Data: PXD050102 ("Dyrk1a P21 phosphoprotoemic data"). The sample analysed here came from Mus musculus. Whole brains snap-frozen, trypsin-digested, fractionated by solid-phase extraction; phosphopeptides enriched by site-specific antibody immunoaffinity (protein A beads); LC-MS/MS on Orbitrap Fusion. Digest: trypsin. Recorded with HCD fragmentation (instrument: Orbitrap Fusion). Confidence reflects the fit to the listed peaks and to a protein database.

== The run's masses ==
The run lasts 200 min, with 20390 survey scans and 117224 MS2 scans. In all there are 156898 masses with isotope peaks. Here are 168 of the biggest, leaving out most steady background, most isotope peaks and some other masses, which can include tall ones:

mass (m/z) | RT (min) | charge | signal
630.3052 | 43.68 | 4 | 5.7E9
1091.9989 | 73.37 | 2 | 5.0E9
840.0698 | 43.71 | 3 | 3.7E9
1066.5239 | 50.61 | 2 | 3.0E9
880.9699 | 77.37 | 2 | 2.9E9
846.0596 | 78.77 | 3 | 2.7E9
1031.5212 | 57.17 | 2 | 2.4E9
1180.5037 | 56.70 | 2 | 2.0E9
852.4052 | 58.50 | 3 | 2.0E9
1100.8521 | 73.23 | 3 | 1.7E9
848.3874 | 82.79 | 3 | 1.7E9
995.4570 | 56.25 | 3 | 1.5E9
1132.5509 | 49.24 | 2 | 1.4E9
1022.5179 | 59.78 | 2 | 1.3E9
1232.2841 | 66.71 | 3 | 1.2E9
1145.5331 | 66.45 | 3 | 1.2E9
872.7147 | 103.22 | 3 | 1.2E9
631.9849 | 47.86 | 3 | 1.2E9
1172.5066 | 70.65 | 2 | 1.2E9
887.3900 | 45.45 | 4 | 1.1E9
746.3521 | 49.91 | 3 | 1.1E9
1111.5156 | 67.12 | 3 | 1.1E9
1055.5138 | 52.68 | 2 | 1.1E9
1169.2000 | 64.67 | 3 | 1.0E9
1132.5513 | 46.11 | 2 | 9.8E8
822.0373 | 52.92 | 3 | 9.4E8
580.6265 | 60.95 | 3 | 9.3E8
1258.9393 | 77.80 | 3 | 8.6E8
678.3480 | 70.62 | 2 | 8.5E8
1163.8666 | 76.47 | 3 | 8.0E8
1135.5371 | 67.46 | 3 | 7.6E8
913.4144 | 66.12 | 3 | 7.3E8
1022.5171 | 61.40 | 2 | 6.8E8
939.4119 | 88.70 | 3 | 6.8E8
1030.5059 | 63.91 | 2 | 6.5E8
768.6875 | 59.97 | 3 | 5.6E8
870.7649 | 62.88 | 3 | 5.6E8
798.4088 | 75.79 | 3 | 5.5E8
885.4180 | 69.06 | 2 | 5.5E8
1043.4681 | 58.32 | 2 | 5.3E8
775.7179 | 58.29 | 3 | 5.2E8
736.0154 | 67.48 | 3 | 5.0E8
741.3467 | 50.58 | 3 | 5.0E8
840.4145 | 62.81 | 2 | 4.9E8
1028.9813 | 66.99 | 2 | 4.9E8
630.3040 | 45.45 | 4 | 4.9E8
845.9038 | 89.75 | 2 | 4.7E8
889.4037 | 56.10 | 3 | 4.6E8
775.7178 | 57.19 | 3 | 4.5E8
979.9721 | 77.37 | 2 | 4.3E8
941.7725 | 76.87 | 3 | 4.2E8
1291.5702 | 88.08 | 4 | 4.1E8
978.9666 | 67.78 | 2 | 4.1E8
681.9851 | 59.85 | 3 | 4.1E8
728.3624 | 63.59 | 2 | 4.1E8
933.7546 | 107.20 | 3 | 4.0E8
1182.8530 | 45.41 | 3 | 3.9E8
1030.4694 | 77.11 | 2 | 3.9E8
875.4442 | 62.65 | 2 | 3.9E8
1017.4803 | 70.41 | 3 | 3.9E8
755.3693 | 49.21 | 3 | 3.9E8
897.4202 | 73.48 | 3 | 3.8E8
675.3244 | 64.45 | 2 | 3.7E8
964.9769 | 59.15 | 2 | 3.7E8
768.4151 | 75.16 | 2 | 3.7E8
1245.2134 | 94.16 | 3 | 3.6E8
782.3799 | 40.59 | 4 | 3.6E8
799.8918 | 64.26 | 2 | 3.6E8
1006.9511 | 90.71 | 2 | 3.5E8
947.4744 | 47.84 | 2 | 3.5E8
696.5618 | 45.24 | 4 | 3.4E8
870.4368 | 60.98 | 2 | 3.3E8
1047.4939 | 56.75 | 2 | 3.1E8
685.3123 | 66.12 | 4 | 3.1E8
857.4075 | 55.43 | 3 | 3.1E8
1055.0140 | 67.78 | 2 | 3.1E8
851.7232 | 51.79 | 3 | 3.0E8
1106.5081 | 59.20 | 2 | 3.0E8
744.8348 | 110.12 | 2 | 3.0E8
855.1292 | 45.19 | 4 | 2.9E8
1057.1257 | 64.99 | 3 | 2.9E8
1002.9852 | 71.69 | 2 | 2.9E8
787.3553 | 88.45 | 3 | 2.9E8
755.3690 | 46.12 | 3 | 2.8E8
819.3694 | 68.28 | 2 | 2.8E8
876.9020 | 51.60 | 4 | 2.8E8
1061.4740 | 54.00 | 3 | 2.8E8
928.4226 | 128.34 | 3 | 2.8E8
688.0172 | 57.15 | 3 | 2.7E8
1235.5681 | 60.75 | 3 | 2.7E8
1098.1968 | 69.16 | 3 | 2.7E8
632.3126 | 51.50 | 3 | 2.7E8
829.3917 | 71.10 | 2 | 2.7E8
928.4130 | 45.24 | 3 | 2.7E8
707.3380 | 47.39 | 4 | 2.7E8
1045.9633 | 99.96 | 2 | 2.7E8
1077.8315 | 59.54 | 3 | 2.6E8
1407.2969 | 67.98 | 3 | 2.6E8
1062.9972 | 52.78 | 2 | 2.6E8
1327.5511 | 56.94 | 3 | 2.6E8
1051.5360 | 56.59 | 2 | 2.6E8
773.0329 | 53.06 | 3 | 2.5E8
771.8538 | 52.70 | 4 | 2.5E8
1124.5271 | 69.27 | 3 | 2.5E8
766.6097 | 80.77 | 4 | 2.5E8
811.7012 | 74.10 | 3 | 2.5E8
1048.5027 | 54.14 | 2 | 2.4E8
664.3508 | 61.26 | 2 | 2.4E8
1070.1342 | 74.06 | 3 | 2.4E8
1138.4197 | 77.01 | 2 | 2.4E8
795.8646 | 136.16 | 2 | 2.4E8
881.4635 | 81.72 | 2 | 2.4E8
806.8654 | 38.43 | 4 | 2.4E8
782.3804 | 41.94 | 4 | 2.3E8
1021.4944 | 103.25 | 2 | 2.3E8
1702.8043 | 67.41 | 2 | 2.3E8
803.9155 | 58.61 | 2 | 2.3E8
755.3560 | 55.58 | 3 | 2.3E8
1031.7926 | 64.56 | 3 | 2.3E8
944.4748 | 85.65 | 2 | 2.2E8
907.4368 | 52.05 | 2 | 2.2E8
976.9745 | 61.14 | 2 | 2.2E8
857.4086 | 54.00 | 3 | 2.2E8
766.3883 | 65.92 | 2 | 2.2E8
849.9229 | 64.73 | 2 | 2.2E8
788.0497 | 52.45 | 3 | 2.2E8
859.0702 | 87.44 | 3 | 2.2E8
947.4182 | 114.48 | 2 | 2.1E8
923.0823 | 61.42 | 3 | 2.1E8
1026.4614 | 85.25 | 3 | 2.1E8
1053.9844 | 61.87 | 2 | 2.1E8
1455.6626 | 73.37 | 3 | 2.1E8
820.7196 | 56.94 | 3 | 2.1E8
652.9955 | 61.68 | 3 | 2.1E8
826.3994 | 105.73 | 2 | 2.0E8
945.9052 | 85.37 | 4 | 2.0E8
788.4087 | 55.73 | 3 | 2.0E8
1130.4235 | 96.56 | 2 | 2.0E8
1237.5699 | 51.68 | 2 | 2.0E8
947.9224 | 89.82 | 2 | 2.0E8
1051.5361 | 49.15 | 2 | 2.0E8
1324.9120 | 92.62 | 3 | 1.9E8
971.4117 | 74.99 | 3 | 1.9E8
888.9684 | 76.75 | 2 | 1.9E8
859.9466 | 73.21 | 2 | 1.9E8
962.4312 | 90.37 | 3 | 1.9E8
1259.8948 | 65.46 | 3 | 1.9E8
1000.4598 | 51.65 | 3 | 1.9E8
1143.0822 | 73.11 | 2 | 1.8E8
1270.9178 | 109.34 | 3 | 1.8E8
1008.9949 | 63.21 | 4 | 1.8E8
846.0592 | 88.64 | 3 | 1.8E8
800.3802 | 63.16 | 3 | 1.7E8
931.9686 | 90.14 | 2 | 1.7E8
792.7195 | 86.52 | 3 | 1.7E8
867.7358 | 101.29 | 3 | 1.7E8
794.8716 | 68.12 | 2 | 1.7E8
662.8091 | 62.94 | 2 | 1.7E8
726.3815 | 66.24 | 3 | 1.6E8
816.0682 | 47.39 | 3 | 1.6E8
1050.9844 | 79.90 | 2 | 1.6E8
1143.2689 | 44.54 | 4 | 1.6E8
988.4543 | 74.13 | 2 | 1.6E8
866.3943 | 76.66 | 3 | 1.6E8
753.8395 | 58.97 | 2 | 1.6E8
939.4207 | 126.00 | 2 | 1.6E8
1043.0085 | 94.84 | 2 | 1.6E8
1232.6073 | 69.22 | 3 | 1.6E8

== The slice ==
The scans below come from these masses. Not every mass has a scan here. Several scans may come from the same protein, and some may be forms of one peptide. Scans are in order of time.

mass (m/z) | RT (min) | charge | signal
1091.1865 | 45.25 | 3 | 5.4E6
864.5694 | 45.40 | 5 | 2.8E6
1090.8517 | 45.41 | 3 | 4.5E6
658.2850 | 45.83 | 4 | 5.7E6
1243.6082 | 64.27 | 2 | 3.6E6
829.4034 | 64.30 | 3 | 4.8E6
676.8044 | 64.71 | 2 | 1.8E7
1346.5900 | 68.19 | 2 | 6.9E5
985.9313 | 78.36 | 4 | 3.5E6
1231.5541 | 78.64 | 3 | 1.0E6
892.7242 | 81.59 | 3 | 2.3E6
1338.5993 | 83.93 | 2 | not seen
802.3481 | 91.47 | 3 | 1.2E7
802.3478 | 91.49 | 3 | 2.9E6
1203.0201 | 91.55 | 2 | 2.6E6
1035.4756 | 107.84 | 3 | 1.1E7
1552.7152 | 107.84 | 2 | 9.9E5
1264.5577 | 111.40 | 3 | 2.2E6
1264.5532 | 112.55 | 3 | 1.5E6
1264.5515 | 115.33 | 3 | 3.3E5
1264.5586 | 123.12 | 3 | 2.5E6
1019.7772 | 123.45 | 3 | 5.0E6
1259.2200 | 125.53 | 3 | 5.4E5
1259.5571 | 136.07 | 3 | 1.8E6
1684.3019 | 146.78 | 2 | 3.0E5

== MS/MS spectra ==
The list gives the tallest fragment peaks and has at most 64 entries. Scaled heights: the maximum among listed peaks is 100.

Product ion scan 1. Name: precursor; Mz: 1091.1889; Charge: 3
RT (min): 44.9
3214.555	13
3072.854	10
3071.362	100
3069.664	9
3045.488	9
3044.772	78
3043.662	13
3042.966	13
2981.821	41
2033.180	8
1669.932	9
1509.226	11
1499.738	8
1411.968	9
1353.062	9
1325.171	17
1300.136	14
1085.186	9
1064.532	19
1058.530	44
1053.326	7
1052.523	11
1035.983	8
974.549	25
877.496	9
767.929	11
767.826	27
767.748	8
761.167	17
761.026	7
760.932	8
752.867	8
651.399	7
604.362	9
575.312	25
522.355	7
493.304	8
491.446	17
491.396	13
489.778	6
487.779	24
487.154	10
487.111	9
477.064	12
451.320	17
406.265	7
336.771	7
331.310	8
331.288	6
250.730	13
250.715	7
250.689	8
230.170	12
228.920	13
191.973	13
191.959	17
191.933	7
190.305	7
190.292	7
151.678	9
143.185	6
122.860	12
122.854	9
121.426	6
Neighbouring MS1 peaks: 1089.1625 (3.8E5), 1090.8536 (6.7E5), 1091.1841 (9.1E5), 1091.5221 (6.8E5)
Hits:
  [TMTpro]-SNS[Phospho]PENRVPTQQSEDDQPPEEAK[TMTpro] selected as M+1 | 70%
  [TMTpro]-S[Phospho]NSPENRVPTQQSEDDQPPEEAK[TMTpro] selected as M+1 | 15%
From: 480-kDa ankyrinG (Ank3, W6PPR4)
Peaks accounted for, taking the likeliest candidate: 575.31 b_3-H3PO4, 974.55 y_6, 487.78 y_6^2, 451.32 y_1, 877.50 y_5, 1085.19 prec-NH3^3, 1035.98 b_16-H3PO4^2, 651.40 y_3, 522.36 y_2

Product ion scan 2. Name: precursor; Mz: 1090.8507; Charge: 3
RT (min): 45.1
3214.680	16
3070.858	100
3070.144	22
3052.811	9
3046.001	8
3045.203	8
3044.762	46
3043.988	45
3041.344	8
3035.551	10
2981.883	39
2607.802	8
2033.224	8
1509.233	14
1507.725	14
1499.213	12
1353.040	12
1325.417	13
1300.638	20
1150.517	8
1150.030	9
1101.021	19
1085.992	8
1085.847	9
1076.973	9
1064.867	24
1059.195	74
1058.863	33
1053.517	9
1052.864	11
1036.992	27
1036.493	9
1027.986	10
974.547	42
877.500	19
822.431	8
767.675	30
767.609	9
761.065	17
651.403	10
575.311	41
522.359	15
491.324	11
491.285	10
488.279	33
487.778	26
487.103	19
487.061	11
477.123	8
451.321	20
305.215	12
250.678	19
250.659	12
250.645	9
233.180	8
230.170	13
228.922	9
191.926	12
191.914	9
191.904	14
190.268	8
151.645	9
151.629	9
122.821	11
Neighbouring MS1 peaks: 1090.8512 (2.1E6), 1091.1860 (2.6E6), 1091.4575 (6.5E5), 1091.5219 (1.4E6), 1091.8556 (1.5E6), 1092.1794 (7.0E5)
Hits:
  [TMTpro]-SNS[Phospho]PENRVPTQQSEDDQPPEEAK[TMTpro] | 65%
  [TMTpro]-S[Phospho]NSPENRVPTQQSEDDQPPEEAK[TMTpro] | 20%
From: 480-kDa ankyrinG (Ank3, W6PPR4)
Peaks accounted for, taking the likeliest candidate: 974.55 y_6, 575.31 b_3-H3PO4, 488.28 b_2-H2O, 487.78 y_6^2, 451.32 y_1, 877.50 y_5, 522.36 y_2, 305.22 tag ion, 651.40 y_3

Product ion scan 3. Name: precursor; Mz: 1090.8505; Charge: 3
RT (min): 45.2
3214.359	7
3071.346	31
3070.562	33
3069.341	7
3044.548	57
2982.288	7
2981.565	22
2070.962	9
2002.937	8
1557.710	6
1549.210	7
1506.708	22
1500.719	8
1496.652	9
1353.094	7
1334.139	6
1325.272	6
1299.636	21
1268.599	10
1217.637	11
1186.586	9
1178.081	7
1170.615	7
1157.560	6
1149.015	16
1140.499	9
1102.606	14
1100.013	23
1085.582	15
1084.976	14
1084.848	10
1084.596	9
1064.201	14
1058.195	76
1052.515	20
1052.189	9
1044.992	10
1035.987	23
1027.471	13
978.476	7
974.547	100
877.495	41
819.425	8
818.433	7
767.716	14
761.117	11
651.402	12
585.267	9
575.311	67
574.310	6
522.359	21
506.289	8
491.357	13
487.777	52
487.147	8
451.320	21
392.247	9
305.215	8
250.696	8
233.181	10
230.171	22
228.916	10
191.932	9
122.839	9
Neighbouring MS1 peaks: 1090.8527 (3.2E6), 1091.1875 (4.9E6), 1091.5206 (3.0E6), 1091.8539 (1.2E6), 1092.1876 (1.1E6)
Hits:
  [TMTpro]-SNS[Phospho]PENRVPTQQSEDDQPPEEAK[TMTpro] | 99%
From: 480-kDa ankyrinG (Ank3, W6PPR4)
Peaks accounted for: 974.55 y_6, 1058.20 prec-H3PO4^3, 575.31 b_3-H3PO4, 487.78 y_6^2, 877.50 y_5, 1035.99 b_16-H3PO4^2, 1100.01 b_17-H3PO4^2, 522.36 y_2, 451.32 y_1, 1299.64 y_20^2, 1149.02 b_17^2, 1085.58 y_7-NH3, 1102.61 y_7, 1084.98 b_16^2, 1027.47 b_15^2, 651.40 y_3, 1217.64 y_8, 1268.60 b_8, 1084.85 prec-H2O^3, 1140.50 b_17-NH3^2, 2070.96 b_16-H3PO4, 392.25 b_1, 1084.60 y_7-H2O, 1186.59 y_18^2, 585.27 b_7^2, 2002.94 y_15, 506.29 b_2, 305.22 tag ion, 1170.62 b_8-H3PO4, 1178.08 y_18-NH3^2, 978.48 b_15-H3PO4^2, 1334.14 y_21-H3PO4^2

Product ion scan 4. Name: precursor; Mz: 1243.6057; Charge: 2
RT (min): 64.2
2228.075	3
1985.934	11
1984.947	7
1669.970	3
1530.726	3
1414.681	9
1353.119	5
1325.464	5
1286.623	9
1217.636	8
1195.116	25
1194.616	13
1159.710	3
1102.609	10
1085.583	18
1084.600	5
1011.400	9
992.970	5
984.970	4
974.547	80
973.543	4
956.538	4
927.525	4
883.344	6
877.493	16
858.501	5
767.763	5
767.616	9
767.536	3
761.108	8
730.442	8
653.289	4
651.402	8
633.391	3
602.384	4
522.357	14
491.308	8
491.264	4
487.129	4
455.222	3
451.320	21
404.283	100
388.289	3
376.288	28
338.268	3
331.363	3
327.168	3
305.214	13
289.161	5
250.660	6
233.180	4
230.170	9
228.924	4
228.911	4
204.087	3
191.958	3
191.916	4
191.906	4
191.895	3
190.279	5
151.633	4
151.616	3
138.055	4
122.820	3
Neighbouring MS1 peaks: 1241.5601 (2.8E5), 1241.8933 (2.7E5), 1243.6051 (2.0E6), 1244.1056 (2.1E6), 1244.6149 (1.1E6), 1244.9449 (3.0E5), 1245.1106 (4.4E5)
Against scan 3, the neutral mass is about 784.33 Da lighter. Recurring here: scan 3's y_1, y_2, y_3, y_5, y_6, y_7 and y_8.
Hits:
  [TMTpro]-VPTQQS[Phospho]EDDQPPEEAK[TMTpro] | 99%
From: 480-kDa ankyrinG (Ank3, W6PPR4)
Peaks accounted for: 404.28 b_1, 974.55 y_6, 376.29 a_1, 1195.12 prec-H3PO4^2 isotope, 451.32 y_1, 1085.58 y_7-NH3, 877.49 y_5, 522.36 y_2, 305.21 tag ion, 1194.62 prec-H3PO4^2, 1985.93 y_15-H3PO4 isotope, 1102.61 y_7, 1414.68 b_10-H3PO4, 1286.62 b_9-H3PO4, 730.44 b_4, 1217.64 y_8, 651.40 y_3, 1984.95 y_15-H3PO4, 1084.60 y_7-H2O, 992.97 y_15-H3PO4^2, 858.50 b_5, 602.38 b_3, 956.54 y_6-H2O, 927.53 b_6-H3PO4, 1530.73 y_11-H3PO4, 633.39 y_3-H2O, 327.17 int PTQ, 455.22 int PTQQ

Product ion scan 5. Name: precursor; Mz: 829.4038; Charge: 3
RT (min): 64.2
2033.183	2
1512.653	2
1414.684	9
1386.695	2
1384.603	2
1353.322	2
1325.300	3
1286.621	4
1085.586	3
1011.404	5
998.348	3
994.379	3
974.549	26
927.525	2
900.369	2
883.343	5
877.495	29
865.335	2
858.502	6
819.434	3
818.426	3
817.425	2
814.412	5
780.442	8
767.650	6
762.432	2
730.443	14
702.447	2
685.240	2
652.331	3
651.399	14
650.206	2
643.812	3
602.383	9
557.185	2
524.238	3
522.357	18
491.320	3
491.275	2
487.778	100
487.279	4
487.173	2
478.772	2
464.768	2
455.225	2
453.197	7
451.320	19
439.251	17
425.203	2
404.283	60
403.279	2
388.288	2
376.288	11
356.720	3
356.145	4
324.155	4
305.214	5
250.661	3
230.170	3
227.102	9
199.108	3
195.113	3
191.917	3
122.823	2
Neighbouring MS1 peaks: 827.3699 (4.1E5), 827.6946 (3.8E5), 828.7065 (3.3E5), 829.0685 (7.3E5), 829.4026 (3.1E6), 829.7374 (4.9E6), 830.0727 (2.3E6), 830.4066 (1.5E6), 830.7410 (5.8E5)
The same neutral mass as scan 4, in a different charge state and at about the same time. The peaks in common include scan 4's b_3, b_4, b_5, y_1, y_2, y_3, y_5 and y_6.
Hits:
  [TMTpro]-VPTQQS[Phospho]EDDQPPEEAK[TMTpro] | 99%
From: 480-kDa ankyrinG (Ank3, W6PPR4)
Peaks accounted for: 487.78 y_6^2, 404.28 b_1, 877.50 y_5, 974.55 y_6, 451.32 y_1, 522.36 y_2, 439.25 y_5^2, 730.44 b_4, 651.40 y_3, 376.29 a_1, 602.38 b_3, 1414.68 b_10-H3PO4, 227.10 int PE, 780.44 y_4, 453.20 int PPEE, 858.50 b_5, 305.21 tag ion, 1286.62 b_9-H3PO4, 324.16 int PPE, 356.15 int PEE, 195.11 int PP, 1085.59 y_7-NH3, 524.24 int PPEEA, 199.11 int PT, 927.53 b_6-H3PO4, 702.45 a_4, 1512.65 b_10, 762.43 y_4-H2O, 478.77 y_6-H2O^2, 455.23 int PTQQ, 1384.60 b_9

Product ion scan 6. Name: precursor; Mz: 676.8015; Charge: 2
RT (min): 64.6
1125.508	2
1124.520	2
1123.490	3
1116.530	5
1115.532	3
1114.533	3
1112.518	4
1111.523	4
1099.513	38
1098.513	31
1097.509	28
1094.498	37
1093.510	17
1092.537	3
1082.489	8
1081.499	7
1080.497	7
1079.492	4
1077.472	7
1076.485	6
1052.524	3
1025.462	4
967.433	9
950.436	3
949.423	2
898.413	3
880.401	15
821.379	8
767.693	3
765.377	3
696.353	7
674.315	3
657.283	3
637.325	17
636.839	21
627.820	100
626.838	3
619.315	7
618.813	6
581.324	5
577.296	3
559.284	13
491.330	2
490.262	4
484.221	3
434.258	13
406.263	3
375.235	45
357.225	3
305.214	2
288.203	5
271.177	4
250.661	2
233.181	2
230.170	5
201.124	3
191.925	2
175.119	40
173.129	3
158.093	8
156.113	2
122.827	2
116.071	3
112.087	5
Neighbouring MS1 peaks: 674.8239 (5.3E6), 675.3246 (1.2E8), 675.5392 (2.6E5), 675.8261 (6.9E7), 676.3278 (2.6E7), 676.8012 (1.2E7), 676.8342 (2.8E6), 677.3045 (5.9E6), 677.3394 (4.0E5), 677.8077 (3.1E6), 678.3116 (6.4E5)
Hits:
  [TMTpro]-EFDS[Phospho]DSLR | 90%
From: 480-kDa ankyrinG (Ank3, W6PPR4)
Peaks accounted for: 627.82 prec-H3PO4^2, 375.24 y_3, 175.12 y_1, 880.40 b_5-H3PO4, 434.26 b_1, 559.28 y_5-H3PO4, 967.43 b_6-H3PO4, 821.38 y_7-H3PO4, 158.09 y_1-NH3, 696.35 b_3, 112.09 R-NH3 immonium, 581.32 b_2, 288.20 y_2, 271.18 y_2-NH3, 490.26 y_4, 765.38 b_4-H3PO4, 357.23 y_3-H2O, 201.12 int SL, 674.32 y_6-H3PO4, 173.13 int SL-CO, 406.26 a_1, 305.21 tag ion

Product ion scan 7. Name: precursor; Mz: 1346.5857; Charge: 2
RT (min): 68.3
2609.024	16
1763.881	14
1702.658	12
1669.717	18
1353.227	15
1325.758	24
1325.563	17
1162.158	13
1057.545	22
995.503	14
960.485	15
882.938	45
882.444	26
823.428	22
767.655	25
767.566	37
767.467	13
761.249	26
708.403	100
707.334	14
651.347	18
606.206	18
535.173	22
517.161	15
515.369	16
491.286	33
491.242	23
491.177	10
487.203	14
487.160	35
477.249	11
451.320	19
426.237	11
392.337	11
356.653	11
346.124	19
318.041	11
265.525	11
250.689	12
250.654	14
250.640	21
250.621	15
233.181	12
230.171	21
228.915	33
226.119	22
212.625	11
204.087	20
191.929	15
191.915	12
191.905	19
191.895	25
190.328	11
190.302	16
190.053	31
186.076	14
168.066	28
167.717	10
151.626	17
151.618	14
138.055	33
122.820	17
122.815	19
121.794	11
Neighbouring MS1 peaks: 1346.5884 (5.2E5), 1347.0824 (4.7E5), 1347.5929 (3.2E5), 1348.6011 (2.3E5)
Hits:
  [Acetyl]-M[Oxidation]ETDAPQPGLASPDS[Phospho]PHDPC[Carbamidomethyl]K[TMTpro] | 70%
  [Acetyl]-M[Oxidation]ETDAPQPGLAS[Phospho]PDSPHDPC[Carbamidomethyl]K[TMTpro] | 20%
From: RNA-binding protein Musashi homolog 1 (Msi1, Q61474)
Peaks accounted for, taking the likeliest candidate: 708.40 y_3, 882.94 y_14-H3PO4^2 isotope, 190.05 b_1, 882.44 y_14-H3PO4^2, 823.43 y_4, 1057.55 y_6, 535.17 b_4, 346.12 int ETD, 451.32 y_1, 606.21 b_5, 517.16 b_4-H2O, 960.49 y_5, 1763.88 y_14-H3PO4, 426.24 int PGLAS

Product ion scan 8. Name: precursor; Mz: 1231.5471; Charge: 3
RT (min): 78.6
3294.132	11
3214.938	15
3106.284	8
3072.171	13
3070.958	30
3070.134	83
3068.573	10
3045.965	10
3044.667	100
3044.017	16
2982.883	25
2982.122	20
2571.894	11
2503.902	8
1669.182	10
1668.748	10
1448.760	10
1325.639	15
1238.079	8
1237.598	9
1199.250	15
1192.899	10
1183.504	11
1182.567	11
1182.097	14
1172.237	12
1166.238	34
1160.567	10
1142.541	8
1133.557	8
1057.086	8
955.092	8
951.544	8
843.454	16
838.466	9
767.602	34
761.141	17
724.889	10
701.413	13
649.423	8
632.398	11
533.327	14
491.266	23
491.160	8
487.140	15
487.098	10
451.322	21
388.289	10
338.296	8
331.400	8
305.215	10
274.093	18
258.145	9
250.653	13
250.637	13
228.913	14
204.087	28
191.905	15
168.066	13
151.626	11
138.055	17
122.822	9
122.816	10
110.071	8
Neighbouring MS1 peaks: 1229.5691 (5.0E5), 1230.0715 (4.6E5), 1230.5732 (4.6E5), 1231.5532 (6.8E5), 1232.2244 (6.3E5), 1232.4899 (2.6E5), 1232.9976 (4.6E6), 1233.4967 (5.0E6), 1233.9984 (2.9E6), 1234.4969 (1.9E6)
Hits:
  [TMTpro]-LDVS[Phospho]HS[Phospho]DTEESVTDHAGPPSSELQGSDK[TMTpro] | 60%
  [TMTpro]-LDVS[Phospho]HSDTEES[Phospho]VTDHAGPPSSELQGSDK[TMTpro] | 10%
  [TMTpro]-LDVS[Phospho]HSDT[Phospho]EESVTDHAGPPSSELQGSDK[TMTpro] | 5%
From: 480-kDa ankyrinG (Ank3, W6PPR4), if the peptide is right
Peaks accounted for, taking the likeliest candidate: 451.32 y_1, 533.33 b_2, 701.41 b_4-H3PO4, 632.40 b_3, 1448.76 y_11, 724.89 y_11^2, 305.22 tag ion, 838.47 y_5, 1238.08 y_21^2, 951.54 y_6, 110.07 H immonium

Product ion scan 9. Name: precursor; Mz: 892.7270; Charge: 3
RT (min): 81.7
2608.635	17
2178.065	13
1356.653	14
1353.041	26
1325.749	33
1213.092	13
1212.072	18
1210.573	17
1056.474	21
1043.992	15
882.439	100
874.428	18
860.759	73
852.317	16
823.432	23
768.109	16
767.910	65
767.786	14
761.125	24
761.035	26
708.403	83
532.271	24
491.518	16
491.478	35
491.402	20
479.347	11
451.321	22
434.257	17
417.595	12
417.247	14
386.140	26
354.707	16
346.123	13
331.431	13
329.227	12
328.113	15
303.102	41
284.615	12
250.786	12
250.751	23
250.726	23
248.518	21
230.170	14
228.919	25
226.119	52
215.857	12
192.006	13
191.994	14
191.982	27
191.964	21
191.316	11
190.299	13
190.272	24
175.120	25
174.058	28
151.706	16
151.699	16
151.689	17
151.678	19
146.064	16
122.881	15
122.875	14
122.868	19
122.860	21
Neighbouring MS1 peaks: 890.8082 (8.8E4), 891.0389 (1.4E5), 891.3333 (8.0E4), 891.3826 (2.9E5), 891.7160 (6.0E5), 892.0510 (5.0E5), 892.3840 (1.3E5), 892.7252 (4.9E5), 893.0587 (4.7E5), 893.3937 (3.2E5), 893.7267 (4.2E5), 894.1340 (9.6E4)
Hits:
  [Acetyl]-METDAPQPGLAS[Phospho]PDSPHDPC[Carbamidomethyl]K[TMTpro] | 75%
  [Acetyl]-METDAPQPGLASPDS[Phospho]PHDPC[Carbamidomethyl]K[TMTpro] | 15%
From: RNA-binding protein Musashi homolog 1 (Msi1, Q61474)
Peaks accounted for, taking the likeliest candidate: 882.44 y_14-H3PO4^2, 708.40 y_3, 303.10 b_2, 174.06 b_1, 386.14 b_3-H2O, 823.43 y_4, 451.32 y_1, 146.06 a_1, 354.71 y_3^2, 1043.99 y_16^2, 328.11 int ETD-H2O, 1356.65 y_9, 346.12 int ETD

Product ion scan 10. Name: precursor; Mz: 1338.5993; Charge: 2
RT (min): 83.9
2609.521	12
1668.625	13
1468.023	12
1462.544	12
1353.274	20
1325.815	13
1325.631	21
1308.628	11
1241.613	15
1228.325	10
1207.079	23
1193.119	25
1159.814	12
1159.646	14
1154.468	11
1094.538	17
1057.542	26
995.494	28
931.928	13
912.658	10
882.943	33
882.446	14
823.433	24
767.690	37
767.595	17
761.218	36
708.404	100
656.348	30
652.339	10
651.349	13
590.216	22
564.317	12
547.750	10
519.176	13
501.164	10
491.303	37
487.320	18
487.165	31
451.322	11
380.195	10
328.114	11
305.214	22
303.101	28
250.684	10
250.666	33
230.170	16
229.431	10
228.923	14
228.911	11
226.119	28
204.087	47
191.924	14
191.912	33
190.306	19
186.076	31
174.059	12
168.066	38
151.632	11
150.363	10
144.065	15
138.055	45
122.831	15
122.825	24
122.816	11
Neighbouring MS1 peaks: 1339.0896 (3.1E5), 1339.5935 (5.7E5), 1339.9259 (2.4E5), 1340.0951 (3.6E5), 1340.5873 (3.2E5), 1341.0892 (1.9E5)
Hits:
  [Acetyl]-METDAPQPGLASPDS[Phospho]PHDPC[Carbamidomethyl]K[TMTpro] | 80%
  [Acetyl]-METDAPQPGLAS[Phospho]PDSPHDPC[Carbamidomethyl]K[TMTpro] | 5%
From: RNA-binding protein Musashi homolog 1 (Msi1, Q61474)
Peaks accounted for, taking the likeliest candidate: 708.40 y_3, 303.10 b_2, 1057.54 y_6, 823.43 y_4, 305.21 tag ion, 590.22 b_5, 882.45 y_14-H3PO4^2, 519.18 b_4, 174.06 b_1, 564.32 int PQPGLA, 451.32 y_1, 501.16 b_4-H2O, 380.20 int PQPG

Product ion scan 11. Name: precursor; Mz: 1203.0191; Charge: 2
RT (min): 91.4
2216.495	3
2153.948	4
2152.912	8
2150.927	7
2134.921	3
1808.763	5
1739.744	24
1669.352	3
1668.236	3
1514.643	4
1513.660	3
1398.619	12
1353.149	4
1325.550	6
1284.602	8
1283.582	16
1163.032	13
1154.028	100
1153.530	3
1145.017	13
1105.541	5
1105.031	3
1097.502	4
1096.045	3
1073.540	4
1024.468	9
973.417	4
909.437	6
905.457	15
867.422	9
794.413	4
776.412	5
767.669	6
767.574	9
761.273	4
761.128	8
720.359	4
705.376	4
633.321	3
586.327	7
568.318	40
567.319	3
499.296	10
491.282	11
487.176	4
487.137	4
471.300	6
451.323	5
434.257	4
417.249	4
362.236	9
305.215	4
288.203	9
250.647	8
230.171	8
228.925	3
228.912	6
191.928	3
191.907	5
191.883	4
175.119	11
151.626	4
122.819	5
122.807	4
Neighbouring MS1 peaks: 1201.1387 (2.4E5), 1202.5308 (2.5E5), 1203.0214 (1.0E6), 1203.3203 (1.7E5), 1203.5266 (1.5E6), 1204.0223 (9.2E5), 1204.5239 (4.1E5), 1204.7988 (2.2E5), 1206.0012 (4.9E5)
Hits:
  [TMTpro]-GHS[Phospho]PEDDWTEFSSEEIR | 99%
From: 480-kDa ankyrinG (Ank3, W6PPR4)
Peaks accounted for: 1154.03 prec-H3PO4^2, 568.32 b_3-H3PO4, 1739.74 y_14, 1283.58 y_10, 1398.62 y_11, 175.12 y_1, 499.30 b_2, 288.20 y_2, 362.24 b_1, 1024.47 b_7-H3PO4, 867.42 y_7, 909.44 b_6-H3PO4, 471.30 a_2, 1808.76 y_15-H3PO4, 417.25 y_3, 720.36 y_6, 794.41 b_5-H3PO4, 305.22 tag ion, 973.42 y_16-H3PO4^2, 633.32 y_5

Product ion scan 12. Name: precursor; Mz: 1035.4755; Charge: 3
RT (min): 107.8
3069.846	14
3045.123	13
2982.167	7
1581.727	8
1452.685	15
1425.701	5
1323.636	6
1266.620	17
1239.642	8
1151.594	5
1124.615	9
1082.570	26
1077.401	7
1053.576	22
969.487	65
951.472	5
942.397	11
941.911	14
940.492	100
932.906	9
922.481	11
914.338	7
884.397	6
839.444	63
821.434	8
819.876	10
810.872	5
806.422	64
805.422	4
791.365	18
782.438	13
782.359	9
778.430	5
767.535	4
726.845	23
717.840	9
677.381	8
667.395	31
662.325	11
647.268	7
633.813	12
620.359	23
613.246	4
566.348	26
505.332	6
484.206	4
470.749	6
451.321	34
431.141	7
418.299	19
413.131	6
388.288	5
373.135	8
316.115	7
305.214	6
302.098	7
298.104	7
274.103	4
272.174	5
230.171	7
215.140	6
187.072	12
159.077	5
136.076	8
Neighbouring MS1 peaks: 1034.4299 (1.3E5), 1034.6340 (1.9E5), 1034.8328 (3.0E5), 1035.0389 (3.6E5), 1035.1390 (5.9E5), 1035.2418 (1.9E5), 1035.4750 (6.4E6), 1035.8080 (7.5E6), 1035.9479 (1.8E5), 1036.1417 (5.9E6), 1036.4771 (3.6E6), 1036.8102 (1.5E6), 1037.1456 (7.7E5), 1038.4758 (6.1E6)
Hits:
  [TMTpro]-LSDGEYIS[Phospho]DGEEGEDAITGDTDK[TMTpro] | 99%
From: 480-kDa ankyrinG (Ank3, W6PPR4)
Peaks accounted for: 940.49 y_6, 969.49 b_6, 806.42 b_5, 839.44 y_5, 451.32 y_1, 667.40 y_3, 566.35 y_2, 1082.57 b_7, 620.36 b_3, 1053.58 y_7, 418.30 b_1, 1266.62 b_9-H3PO4, 1452.69 b_11-H3PO4, 187.07 int GE, 922.48 y_6-H2O, 1124.62 y_8, 136.08 Y immonium, 677.38 b_4, 1581.73 b_12-H3PO4, 1239.64 y_9, 373.14 int GEEG, 821.43 y_5-H2O, 316.12 int GEE, 431.14 int DGEE, 302.10 int DGE, 298.10 int GEE-H2O, 305.21 tag ion, 215.14 int IT, 470.75 y_6^2, 505.33 b_2, 1323.64 b_10-H3PO4, 1151.59 b_8-H3PO4, 1425.70 y_11, 778.43 a_5, 159.08 int TG, 951.47 b_6-H2O, 274.10 int TGD

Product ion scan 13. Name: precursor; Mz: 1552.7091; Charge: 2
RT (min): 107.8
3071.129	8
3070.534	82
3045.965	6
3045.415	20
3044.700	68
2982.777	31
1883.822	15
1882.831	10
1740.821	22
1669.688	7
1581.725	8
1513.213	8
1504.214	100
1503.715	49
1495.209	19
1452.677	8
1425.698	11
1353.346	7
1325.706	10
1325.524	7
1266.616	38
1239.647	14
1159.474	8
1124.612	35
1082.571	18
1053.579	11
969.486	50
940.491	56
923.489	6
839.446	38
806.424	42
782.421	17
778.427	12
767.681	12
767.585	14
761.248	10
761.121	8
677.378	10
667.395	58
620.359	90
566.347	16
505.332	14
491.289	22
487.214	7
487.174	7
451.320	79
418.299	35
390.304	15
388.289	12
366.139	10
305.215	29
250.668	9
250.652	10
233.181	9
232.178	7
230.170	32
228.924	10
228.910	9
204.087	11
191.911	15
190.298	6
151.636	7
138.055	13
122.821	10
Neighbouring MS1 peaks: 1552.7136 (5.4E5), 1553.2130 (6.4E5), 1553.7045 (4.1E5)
The same neutral mass as scan 12, at another charge and at about the same time. Shared peaks include that scan's y_2, y_3, y_5, y_6, y_7, y_8, y_9 and y_11.
Hits:
  [TMTpro]-LSDGEYIS[Phospho]DGEEGEDAITGDTDK[TMTpro] | 99%
From: 480-kDa ankyrinG (Ank3, W6PPR4)
Peaks accounted for: 1504.21 prec-H3PO4^2 isotope, 620.36 b_3, 451.32 y_1, 667.40 y_3, 940.49 y_6, 969.49 b_6, 1503.72 prec-H3PO4^2, 806.42 b_5, 839.45 y_5, 1266.62 b_9-H3PO4, 418.30 b_1, 1124.61 y_8, 305.22 tag ion, 1740.82 y_14, 1082.57 b_7, 782.42 y_4, 566.35 y_2, 1883.82 b_15-H3PO4 isotope, 390.30 a_1, 1239.65 y_9, 505.33 b_2, 778.43 a_5, 1053.58 y_7, 1425.70 y_11, 677.38 b_4, 1882.83 b_15-H3PO4, 1452.68 b_11-H3PO4, 1581.73 b_12-H3PO4

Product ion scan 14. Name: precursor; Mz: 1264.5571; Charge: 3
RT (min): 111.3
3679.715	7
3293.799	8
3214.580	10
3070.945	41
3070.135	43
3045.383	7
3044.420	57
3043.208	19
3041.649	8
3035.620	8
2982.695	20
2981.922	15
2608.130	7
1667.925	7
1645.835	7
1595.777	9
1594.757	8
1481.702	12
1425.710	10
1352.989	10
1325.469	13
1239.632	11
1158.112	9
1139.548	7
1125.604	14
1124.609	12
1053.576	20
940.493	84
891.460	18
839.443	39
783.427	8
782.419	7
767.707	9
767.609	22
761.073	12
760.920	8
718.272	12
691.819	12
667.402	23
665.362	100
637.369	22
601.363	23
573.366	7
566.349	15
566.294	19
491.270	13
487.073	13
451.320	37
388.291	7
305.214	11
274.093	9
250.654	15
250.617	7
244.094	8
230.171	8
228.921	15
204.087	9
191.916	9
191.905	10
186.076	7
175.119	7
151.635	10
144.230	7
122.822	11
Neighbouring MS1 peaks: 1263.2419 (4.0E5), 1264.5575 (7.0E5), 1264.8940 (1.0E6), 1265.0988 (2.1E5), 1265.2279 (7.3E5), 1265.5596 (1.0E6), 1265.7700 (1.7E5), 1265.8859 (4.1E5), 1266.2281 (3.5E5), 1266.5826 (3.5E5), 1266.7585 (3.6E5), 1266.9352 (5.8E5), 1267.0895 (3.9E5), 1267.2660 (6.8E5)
Hits:
  [TMTpro]-M[Oxidation]NVPETM[Oxidation]NEVLDMS[Phospho]DDEGEDAITGDTDK[TMTpro] | 99%
From: a variant or close relative of 480-kDa ankyrinG (Ank3, W6PPR4)
Peaks accounted for: 665.36 b_3, 940.49 y_6, 839.44 y_5, 451.32 y_1, 667.40 y_3, 601.36 b_3-CH4SO, 637.37 a_3, 1053.58 y_7, 566.29 b_2, 891.46 b_5, 566.35 y_2, 1125.60 y_8 isotope, 718.27 int PETM[Oxidation]NE, 1124.61 y_8, 1481.70 b_10, 305.21 tag ion, 1239.63 y_9, 1425.71 y_11, 1594.76 b_11, 244.09 int NE, 1139.55 b_7, 782.42 y_4

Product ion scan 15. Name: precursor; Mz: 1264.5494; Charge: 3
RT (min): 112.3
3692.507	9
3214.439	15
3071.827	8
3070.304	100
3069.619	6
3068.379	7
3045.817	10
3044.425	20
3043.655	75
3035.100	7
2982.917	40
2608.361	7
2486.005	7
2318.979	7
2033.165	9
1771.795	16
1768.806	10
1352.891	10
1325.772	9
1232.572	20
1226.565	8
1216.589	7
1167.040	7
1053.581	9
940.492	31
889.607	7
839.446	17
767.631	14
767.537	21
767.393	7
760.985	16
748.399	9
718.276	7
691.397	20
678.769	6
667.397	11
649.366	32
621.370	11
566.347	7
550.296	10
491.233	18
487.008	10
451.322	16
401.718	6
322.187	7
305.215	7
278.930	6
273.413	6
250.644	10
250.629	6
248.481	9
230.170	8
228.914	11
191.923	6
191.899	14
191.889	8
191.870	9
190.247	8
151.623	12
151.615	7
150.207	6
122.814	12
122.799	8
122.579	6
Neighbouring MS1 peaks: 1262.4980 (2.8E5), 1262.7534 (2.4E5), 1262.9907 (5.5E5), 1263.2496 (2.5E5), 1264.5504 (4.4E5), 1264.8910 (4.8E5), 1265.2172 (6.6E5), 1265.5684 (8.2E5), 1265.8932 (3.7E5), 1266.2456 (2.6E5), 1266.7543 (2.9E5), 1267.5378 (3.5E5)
Same precursor as scan 14. A modification may sit on another residue here, which would move the fragments between the two sites. Shared peaks include that scan's y_1, y_2, y_3, y_5, y_6 and y_7.
Hits:
  [TMTpro]-MNVPET[Phospho]M[Oxidation]NEVLDM[Oxidation]SDDEGEDAITGDTDK[TMTpro] | 55%
  [TMTpro]-MNVPETM[Oxidation]NEVLDM[Oxidation]S[Phospho]DDEGEDAITGDTDK[TMTpro] | 30%
From: a variant or close relative of 480-kDa ankyrinG (Ank3, W6PPR4)
Peaks accounted for, taking the likeliest candidate: 649.37 b_3, 940.49 y_6, 839.45 y_5, 451.32 y_1, 667.40 y_3, 621.37 a_3, 550.30 b_2, 1053.58 y_7, 305.22 tag ion, 566.35 y_2

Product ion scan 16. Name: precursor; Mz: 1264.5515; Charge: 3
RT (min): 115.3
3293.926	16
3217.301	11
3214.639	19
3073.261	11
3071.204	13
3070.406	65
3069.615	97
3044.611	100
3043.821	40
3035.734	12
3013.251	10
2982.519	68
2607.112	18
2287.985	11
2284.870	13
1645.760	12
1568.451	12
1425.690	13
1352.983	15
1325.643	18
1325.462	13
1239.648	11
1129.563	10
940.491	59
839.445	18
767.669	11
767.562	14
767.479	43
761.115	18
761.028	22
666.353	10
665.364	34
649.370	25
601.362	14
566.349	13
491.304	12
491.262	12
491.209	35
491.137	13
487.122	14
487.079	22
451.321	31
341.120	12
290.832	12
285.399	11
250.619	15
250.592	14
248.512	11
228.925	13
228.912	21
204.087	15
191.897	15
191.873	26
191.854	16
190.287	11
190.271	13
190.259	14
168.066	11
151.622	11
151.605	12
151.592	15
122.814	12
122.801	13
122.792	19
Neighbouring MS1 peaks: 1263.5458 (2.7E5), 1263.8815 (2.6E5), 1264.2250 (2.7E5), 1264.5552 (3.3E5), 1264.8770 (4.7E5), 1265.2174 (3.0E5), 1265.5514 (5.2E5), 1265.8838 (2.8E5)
Hits:
  [TMTpro]-M[Oxidation]NVPET[Phospho]M[Oxidation]NEVLDMSDDEGEDAITGDTDK[TMTpro] | 40%
  [TMTpro]-M[Oxidation]NVPET[Phospho]MNEVLDM[Oxidation]SDDEGEDAITGDTDK[TMTpro] | 25%
  [TMTpro]-M[Oxidation]NVPETM[Oxidation]NEVLDMS[Phospho]DDEGEDAITGDTDK[TMTpro] | 10%
  [TMTpro]-MNVPET[Phospho]M[Oxidation]NEVLDM[Oxidation]SDDEGEDAITGDTDK[TMTpro] | 10%
From: a variant or close relative of 480-kDa ankyrinG (Ank3, W6PPR4)
Peaks accounted for, taking the likeliest candidate: 940.49 y_6, 665.36 b_3, 451.32 y_1, 839.45 y_5, 601.36 b_3-CH4SO, 566.35 y_2, 1239.65 y_9

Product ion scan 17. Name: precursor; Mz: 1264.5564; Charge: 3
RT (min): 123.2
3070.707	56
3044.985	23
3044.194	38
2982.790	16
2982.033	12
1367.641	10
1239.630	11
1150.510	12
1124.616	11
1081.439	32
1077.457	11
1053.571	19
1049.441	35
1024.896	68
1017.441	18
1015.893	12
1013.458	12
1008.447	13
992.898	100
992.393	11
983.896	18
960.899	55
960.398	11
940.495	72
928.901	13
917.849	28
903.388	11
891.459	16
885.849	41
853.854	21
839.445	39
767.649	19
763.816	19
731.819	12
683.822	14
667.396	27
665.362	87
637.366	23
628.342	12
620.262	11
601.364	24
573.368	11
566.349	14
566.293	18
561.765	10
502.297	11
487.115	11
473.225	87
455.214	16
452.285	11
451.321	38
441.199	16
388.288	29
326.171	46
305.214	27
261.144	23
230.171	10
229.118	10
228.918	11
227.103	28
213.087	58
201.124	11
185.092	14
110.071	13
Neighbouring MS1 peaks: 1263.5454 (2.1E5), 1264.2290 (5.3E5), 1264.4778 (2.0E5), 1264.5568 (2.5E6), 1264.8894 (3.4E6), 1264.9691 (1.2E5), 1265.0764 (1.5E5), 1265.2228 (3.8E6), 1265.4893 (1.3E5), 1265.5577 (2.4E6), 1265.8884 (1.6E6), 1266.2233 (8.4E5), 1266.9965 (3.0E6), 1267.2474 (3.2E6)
The same precursor as scan 14, but 12 min later. A modification may sit on another residue here, which would move the fragments between the two sites. The peaks in common include that scan's y_1, y_2, y_3, y_5, y_6, y_7, y_8 and y_9.
Hits:
  [TMTpro]-M[Oxidation]NVPETMNEVLDM[Oxidation]S[Phospho]DDEGEDAITGDTDK[TMTpro] | 55%
  [TMTpro]-M[Oxidation]NVPET[Phospho]MNEVLDM[Oxidation]SDDEGEDAITGDTDK[TMTpro] | 25%
  [TMTpro]-M[Oxidation]NVPETM[Oxidation]NEVLDMS[Phospho]DDEGEDAITGDTDK[TMTpro] | 5%
From: a variant or close relative of 480-kDa ankyrinG (Ank3, W6PPR4)
Peaks accounted for, taking the likeliest candidate: 665.36 b_3, 940.50 y_6, 326.17 int VPE, 839.45 y_5, 451.32 y_1, 305.21 tag ion, 667.40 y_3, 601.36 b_3-CH4SO, 637.37 a_3, 1053.57 y_7, 566.29 b_2, 891.46 b_5, 566.35 y_2, 1239.63 y_9, 1124.62 y_8, 502.30 b_2-CH4SO

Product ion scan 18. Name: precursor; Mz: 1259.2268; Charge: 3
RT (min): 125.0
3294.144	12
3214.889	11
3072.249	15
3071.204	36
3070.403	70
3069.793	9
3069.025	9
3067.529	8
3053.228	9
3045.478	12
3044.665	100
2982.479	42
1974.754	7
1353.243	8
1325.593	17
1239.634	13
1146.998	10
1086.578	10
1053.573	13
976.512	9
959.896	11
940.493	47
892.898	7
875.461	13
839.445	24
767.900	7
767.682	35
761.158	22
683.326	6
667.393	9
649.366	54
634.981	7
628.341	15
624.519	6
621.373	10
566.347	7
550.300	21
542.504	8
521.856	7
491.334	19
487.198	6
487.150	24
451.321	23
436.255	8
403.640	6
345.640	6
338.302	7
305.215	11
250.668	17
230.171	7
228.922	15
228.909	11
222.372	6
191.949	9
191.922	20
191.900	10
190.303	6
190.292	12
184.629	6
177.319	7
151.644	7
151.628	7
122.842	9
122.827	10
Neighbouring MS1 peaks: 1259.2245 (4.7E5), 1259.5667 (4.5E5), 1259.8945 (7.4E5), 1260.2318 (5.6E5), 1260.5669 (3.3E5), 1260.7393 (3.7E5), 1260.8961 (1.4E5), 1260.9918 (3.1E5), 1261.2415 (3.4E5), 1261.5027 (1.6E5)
Compared with scan 14, the neutral mass is about 15.99 Da lighter. Recurring here: that scan's y_1, y_2, y_3, y_5, y_6, y_7 and y_9. Shifted by that mass: scan 14's b_2 to 550.30, b_3 to 649.37, b_5 to 875.46.
Hits:
  [TMTpro]-MNVPETM[Oxidation]NEVLDMS[Phospho]DDEGEDAITGDTDK[TMTpro] | 65%
  [TMTpro]-MNVPETMNEVLDM[Oxidation]S[Phospho]DDEGEDAITGDTDK[TMTpro] | 20%
From: a variant or close relative of 480-kDa ankyrinG (Ank3, W6PPR4)
Peaks accounted for, taking the likeliest candidate: 649.37 b_3, 940.49 y_6, 839.45 y_5, 451.32 y_1, 550.30 b_2, 1239.63 y_9, 1053.57 y_7, 875.46 b_5, 305.22 tag ion, 621.37 a_3, 667.39 y_3, 976.51 b_6, 436.26 b_1, 566.35 y_2, 892.90 y_14^2

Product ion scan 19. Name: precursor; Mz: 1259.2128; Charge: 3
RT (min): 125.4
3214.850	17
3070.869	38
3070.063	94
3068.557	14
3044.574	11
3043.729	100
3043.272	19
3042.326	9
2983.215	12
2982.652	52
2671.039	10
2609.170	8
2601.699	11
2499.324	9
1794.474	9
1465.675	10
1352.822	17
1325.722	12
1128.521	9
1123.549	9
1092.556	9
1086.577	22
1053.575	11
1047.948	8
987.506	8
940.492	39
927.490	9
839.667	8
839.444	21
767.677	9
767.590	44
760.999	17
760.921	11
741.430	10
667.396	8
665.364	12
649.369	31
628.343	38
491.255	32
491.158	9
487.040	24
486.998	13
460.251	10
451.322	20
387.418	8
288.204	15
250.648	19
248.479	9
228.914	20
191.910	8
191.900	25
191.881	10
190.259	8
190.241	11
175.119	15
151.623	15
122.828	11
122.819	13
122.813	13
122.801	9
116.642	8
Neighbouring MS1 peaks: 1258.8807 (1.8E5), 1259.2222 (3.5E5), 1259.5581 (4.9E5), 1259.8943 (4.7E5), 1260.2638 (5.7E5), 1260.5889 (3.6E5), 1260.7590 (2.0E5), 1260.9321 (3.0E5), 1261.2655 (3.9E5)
Compared with scan 14, the neutral mass is about 16.03 Da lighter. The peaks in common include scan 14's y_1, y_3, y_5, y_6 and y_7.
Hits:
  [TMTpro]-MNVPETM[Oxidation]NEVLDMS[Phospho]DDEGEDAITGDTDK[TMTpro] | 60%
  [TMTpro]-M[Oxidation]NVPETMNEVLDMS[Phospho]DDEGEDAITGDTDK[TMTpro] | 20%
  [TMTpro]-MNVPET[Phospho]M[Oxidation]NEVLDMSDDEGEDAITGDTDK[TMTpro] | 5%
From: a variant or close relative of 480-kDa ankyrinG (Ank3, W6PPR4)
Peaks accounted for, taking the likeliest candidate: 940.49 y_6, 649.37 b_3, 839.44 y_5, 451.32 y_1, 1053.58 y_7, 1123.55 b_7, 667.40 y_3

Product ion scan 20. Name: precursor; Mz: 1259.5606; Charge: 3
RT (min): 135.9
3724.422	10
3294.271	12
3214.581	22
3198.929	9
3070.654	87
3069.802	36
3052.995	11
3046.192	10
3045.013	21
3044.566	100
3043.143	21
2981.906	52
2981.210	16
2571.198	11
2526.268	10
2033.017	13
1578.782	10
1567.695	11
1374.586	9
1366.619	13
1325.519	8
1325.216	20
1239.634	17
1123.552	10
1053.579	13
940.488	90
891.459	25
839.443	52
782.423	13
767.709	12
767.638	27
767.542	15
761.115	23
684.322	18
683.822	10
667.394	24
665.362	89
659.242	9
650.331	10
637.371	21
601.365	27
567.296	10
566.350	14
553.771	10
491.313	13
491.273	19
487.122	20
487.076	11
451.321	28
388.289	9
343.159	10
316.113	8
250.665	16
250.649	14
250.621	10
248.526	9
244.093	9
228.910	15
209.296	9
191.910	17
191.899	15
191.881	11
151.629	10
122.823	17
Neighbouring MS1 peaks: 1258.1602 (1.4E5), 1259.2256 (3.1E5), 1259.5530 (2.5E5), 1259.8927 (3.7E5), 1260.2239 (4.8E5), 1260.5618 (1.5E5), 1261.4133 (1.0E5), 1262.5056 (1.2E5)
Hits:
  [TMTpro]-M[Oxidation]NVPETMNEVLDMS[Phospho]DDEGEDAITGDTDK[TMTpro] selected as M+1 | 90%
From: a variant or close relative of 480-kDa ankyrinG (Ank3, W6PPR4)
Peaks accounted for: 940.49 y_6, 665.36 b_3, 839.44 y_5, 451.32 y_1, 601.37 b_3-CH4SO, 891.46 b_5, 667.39 y_3, 637.37 a_3, 1239.63 y_9, 566.35 y_2, 1366.62 b_9, 1053.58 y_7, 782.42 y_4, 1578.78 b_11, 343.16 int NEV, 1123.55 b_7, 316.11 int EGE

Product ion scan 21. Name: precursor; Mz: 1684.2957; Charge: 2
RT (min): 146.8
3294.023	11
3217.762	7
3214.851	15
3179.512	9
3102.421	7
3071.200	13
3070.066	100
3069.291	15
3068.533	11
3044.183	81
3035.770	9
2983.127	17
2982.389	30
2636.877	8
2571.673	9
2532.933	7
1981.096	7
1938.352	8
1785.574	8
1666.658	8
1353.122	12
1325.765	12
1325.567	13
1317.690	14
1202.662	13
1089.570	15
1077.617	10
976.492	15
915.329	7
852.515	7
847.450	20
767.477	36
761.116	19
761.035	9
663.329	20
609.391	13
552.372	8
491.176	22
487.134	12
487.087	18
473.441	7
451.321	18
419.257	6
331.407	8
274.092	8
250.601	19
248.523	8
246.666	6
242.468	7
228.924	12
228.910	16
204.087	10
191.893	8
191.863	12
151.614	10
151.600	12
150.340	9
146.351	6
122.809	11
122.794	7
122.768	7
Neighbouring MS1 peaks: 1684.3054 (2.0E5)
Hits:
  [TMTpro]-NEDLAELLN[Deamidated]GM[Oxidation]DEELDS[Phospho]PEELGTK[TMTpro] selected as M+1 | 85%
From: 480-kDa ankyrinG (Ank3, W6PPR4)
Peaks accounted for: 847.45 b_5, 663.33 b_3, 451.32 y_1, 976.49 b_6, 1089.57 b_7, 1317.69 b_9, 609.39 y_3, 1202.66 b_8, 1077.62 y_7, 552.37 y_2, 419.26 b_1

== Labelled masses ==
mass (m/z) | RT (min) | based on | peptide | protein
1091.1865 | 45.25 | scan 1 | [TMTpro]-SNS[Phospho]PENRVPTQQSEDDQPPEEAK[TMTpro] selected as M+1 (site uncertain) | Ank3
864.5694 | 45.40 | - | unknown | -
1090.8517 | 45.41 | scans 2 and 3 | [TMTpro]-SNS[Phospho]PENRVPTQQSEDDQPPEEAK[TMTpro] | Ank3
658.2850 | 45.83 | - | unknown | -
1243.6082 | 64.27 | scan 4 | [TMTpro]-VPTQQS[Phospho]EDDQPPEEAK[TMTpro] | Ank3
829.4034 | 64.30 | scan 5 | [TMTpro]-VPTQQS[Phospho]EDDQPPEEAK[TMTpro] | Ank3
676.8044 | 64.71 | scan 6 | [TMTpro]-EFDS[Phospho]DSLR | Ank3
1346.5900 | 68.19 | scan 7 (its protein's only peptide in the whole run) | [Acetyl]-M[Oxidation]ETDAPQPGLASPDS[Phospho]PHDPC[Carbamidomethyl]K[TMTpro] (site uncertain) | Msi1 (rests on one peptide)
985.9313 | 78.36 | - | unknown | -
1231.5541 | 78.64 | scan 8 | [TMTpro]-LDVS[Phospho]HS[Phospho]DTEESVTDHAGPPSSELQGSDK[TMTpro] (uncertain) | Ank3, if the peptide is right
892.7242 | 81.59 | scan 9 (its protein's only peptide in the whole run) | [Acetyl]-METDAPQPGLAS[Phospho]PDSPHDPC[Carbamidomethyl]K[TMTpro] (site uncertain) | Msi1 (rests on one peptide)
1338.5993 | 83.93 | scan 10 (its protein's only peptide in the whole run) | [Acetyl]-METDAPQPGLASPDS[Phospho]PHDPC[Carbamidomethyl]K[TMTpro] (site uncertain) | Msi1 (rests on one peptide)
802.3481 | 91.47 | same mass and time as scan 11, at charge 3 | [TMTpro]-GHS[Phospho]PEDDWTEFSSEEIR | Ank3
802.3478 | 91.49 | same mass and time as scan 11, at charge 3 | [TMTpro]-GHS[Phospho]PEDDWTEFSSEEIR | Ank3
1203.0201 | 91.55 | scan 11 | [TMTpro]-GHS[Phospho]PEDDWTEFSSEEIR | Ank3
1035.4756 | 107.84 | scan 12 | [TMTpro]-LSDGEYIS[Phospho]DGEEGEDAITGDTDK[TMTpro] | Ank3
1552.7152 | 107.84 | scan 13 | [TMTpro]-LSDGEYIS[Phospho]DGEEGEDAITGDTDK[TMTpro] | Ank3
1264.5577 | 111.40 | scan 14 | [TMTpro]-M[Oxidation]NVPETM[Oxidation]NEVLDMS[Phospho]DDEGEDAITGDTDK[TMTpro] | a variant or close relative of Ank3
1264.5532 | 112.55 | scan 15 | [TMTpro]-MNVPET[Phospho]M[Oxidation]NEVLDM[Oxidation]SDDEGEDAITGDTDK[TMTpro] (site uncertain) | a variant or close relative of Ank3
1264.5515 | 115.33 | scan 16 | [TMTpro]-M[Oxidation]NVPET[Phospho]M[Oxidation]NEVLDMSDDEGEDAITGDTDK[TMTpro] (site uncertain) | a variant or close relative of Ank3
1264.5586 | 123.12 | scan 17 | [TMTpro]-M[Oxidation]NVPETMNEVLDM[Oxidation]S[Phospho]DDEGEDAITGDTDK[TMTpro] (site uncertain) | a variant or close relative of Ank3
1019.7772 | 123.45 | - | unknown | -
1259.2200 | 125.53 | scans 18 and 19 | [TMTpro]-MNVPETM[Oxidation]NEVLDMS[Phospho]DDEGEDAITGDTDK[TMTpro] (site uncertain) | a variant or close relative of Ank3
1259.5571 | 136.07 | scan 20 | [TMTpro]-M[Oxidation]NVPETMNEVLDMS[Phospho]DDEGEDAITGDTDK[TMTpro] selected as M+1 | a variant or close relative of Ank3
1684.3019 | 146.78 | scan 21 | [TMTpro]-NEDLAELLN[Deamidated]GM[Oxidation]DEELDS[Phospho]PEELGTK[TMTpro] selected as M+1 | Ank3

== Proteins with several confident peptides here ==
- Scans 1, 2, 3, 4, 5, 6, 11, 12, 13, 14, 15, 16, 17, 18, 19, 20 and 21: 7 peptides of 480-kDa ankyrinG (Ank3, W6PPR4) or of its close relatives. Scan 8 may belong here too.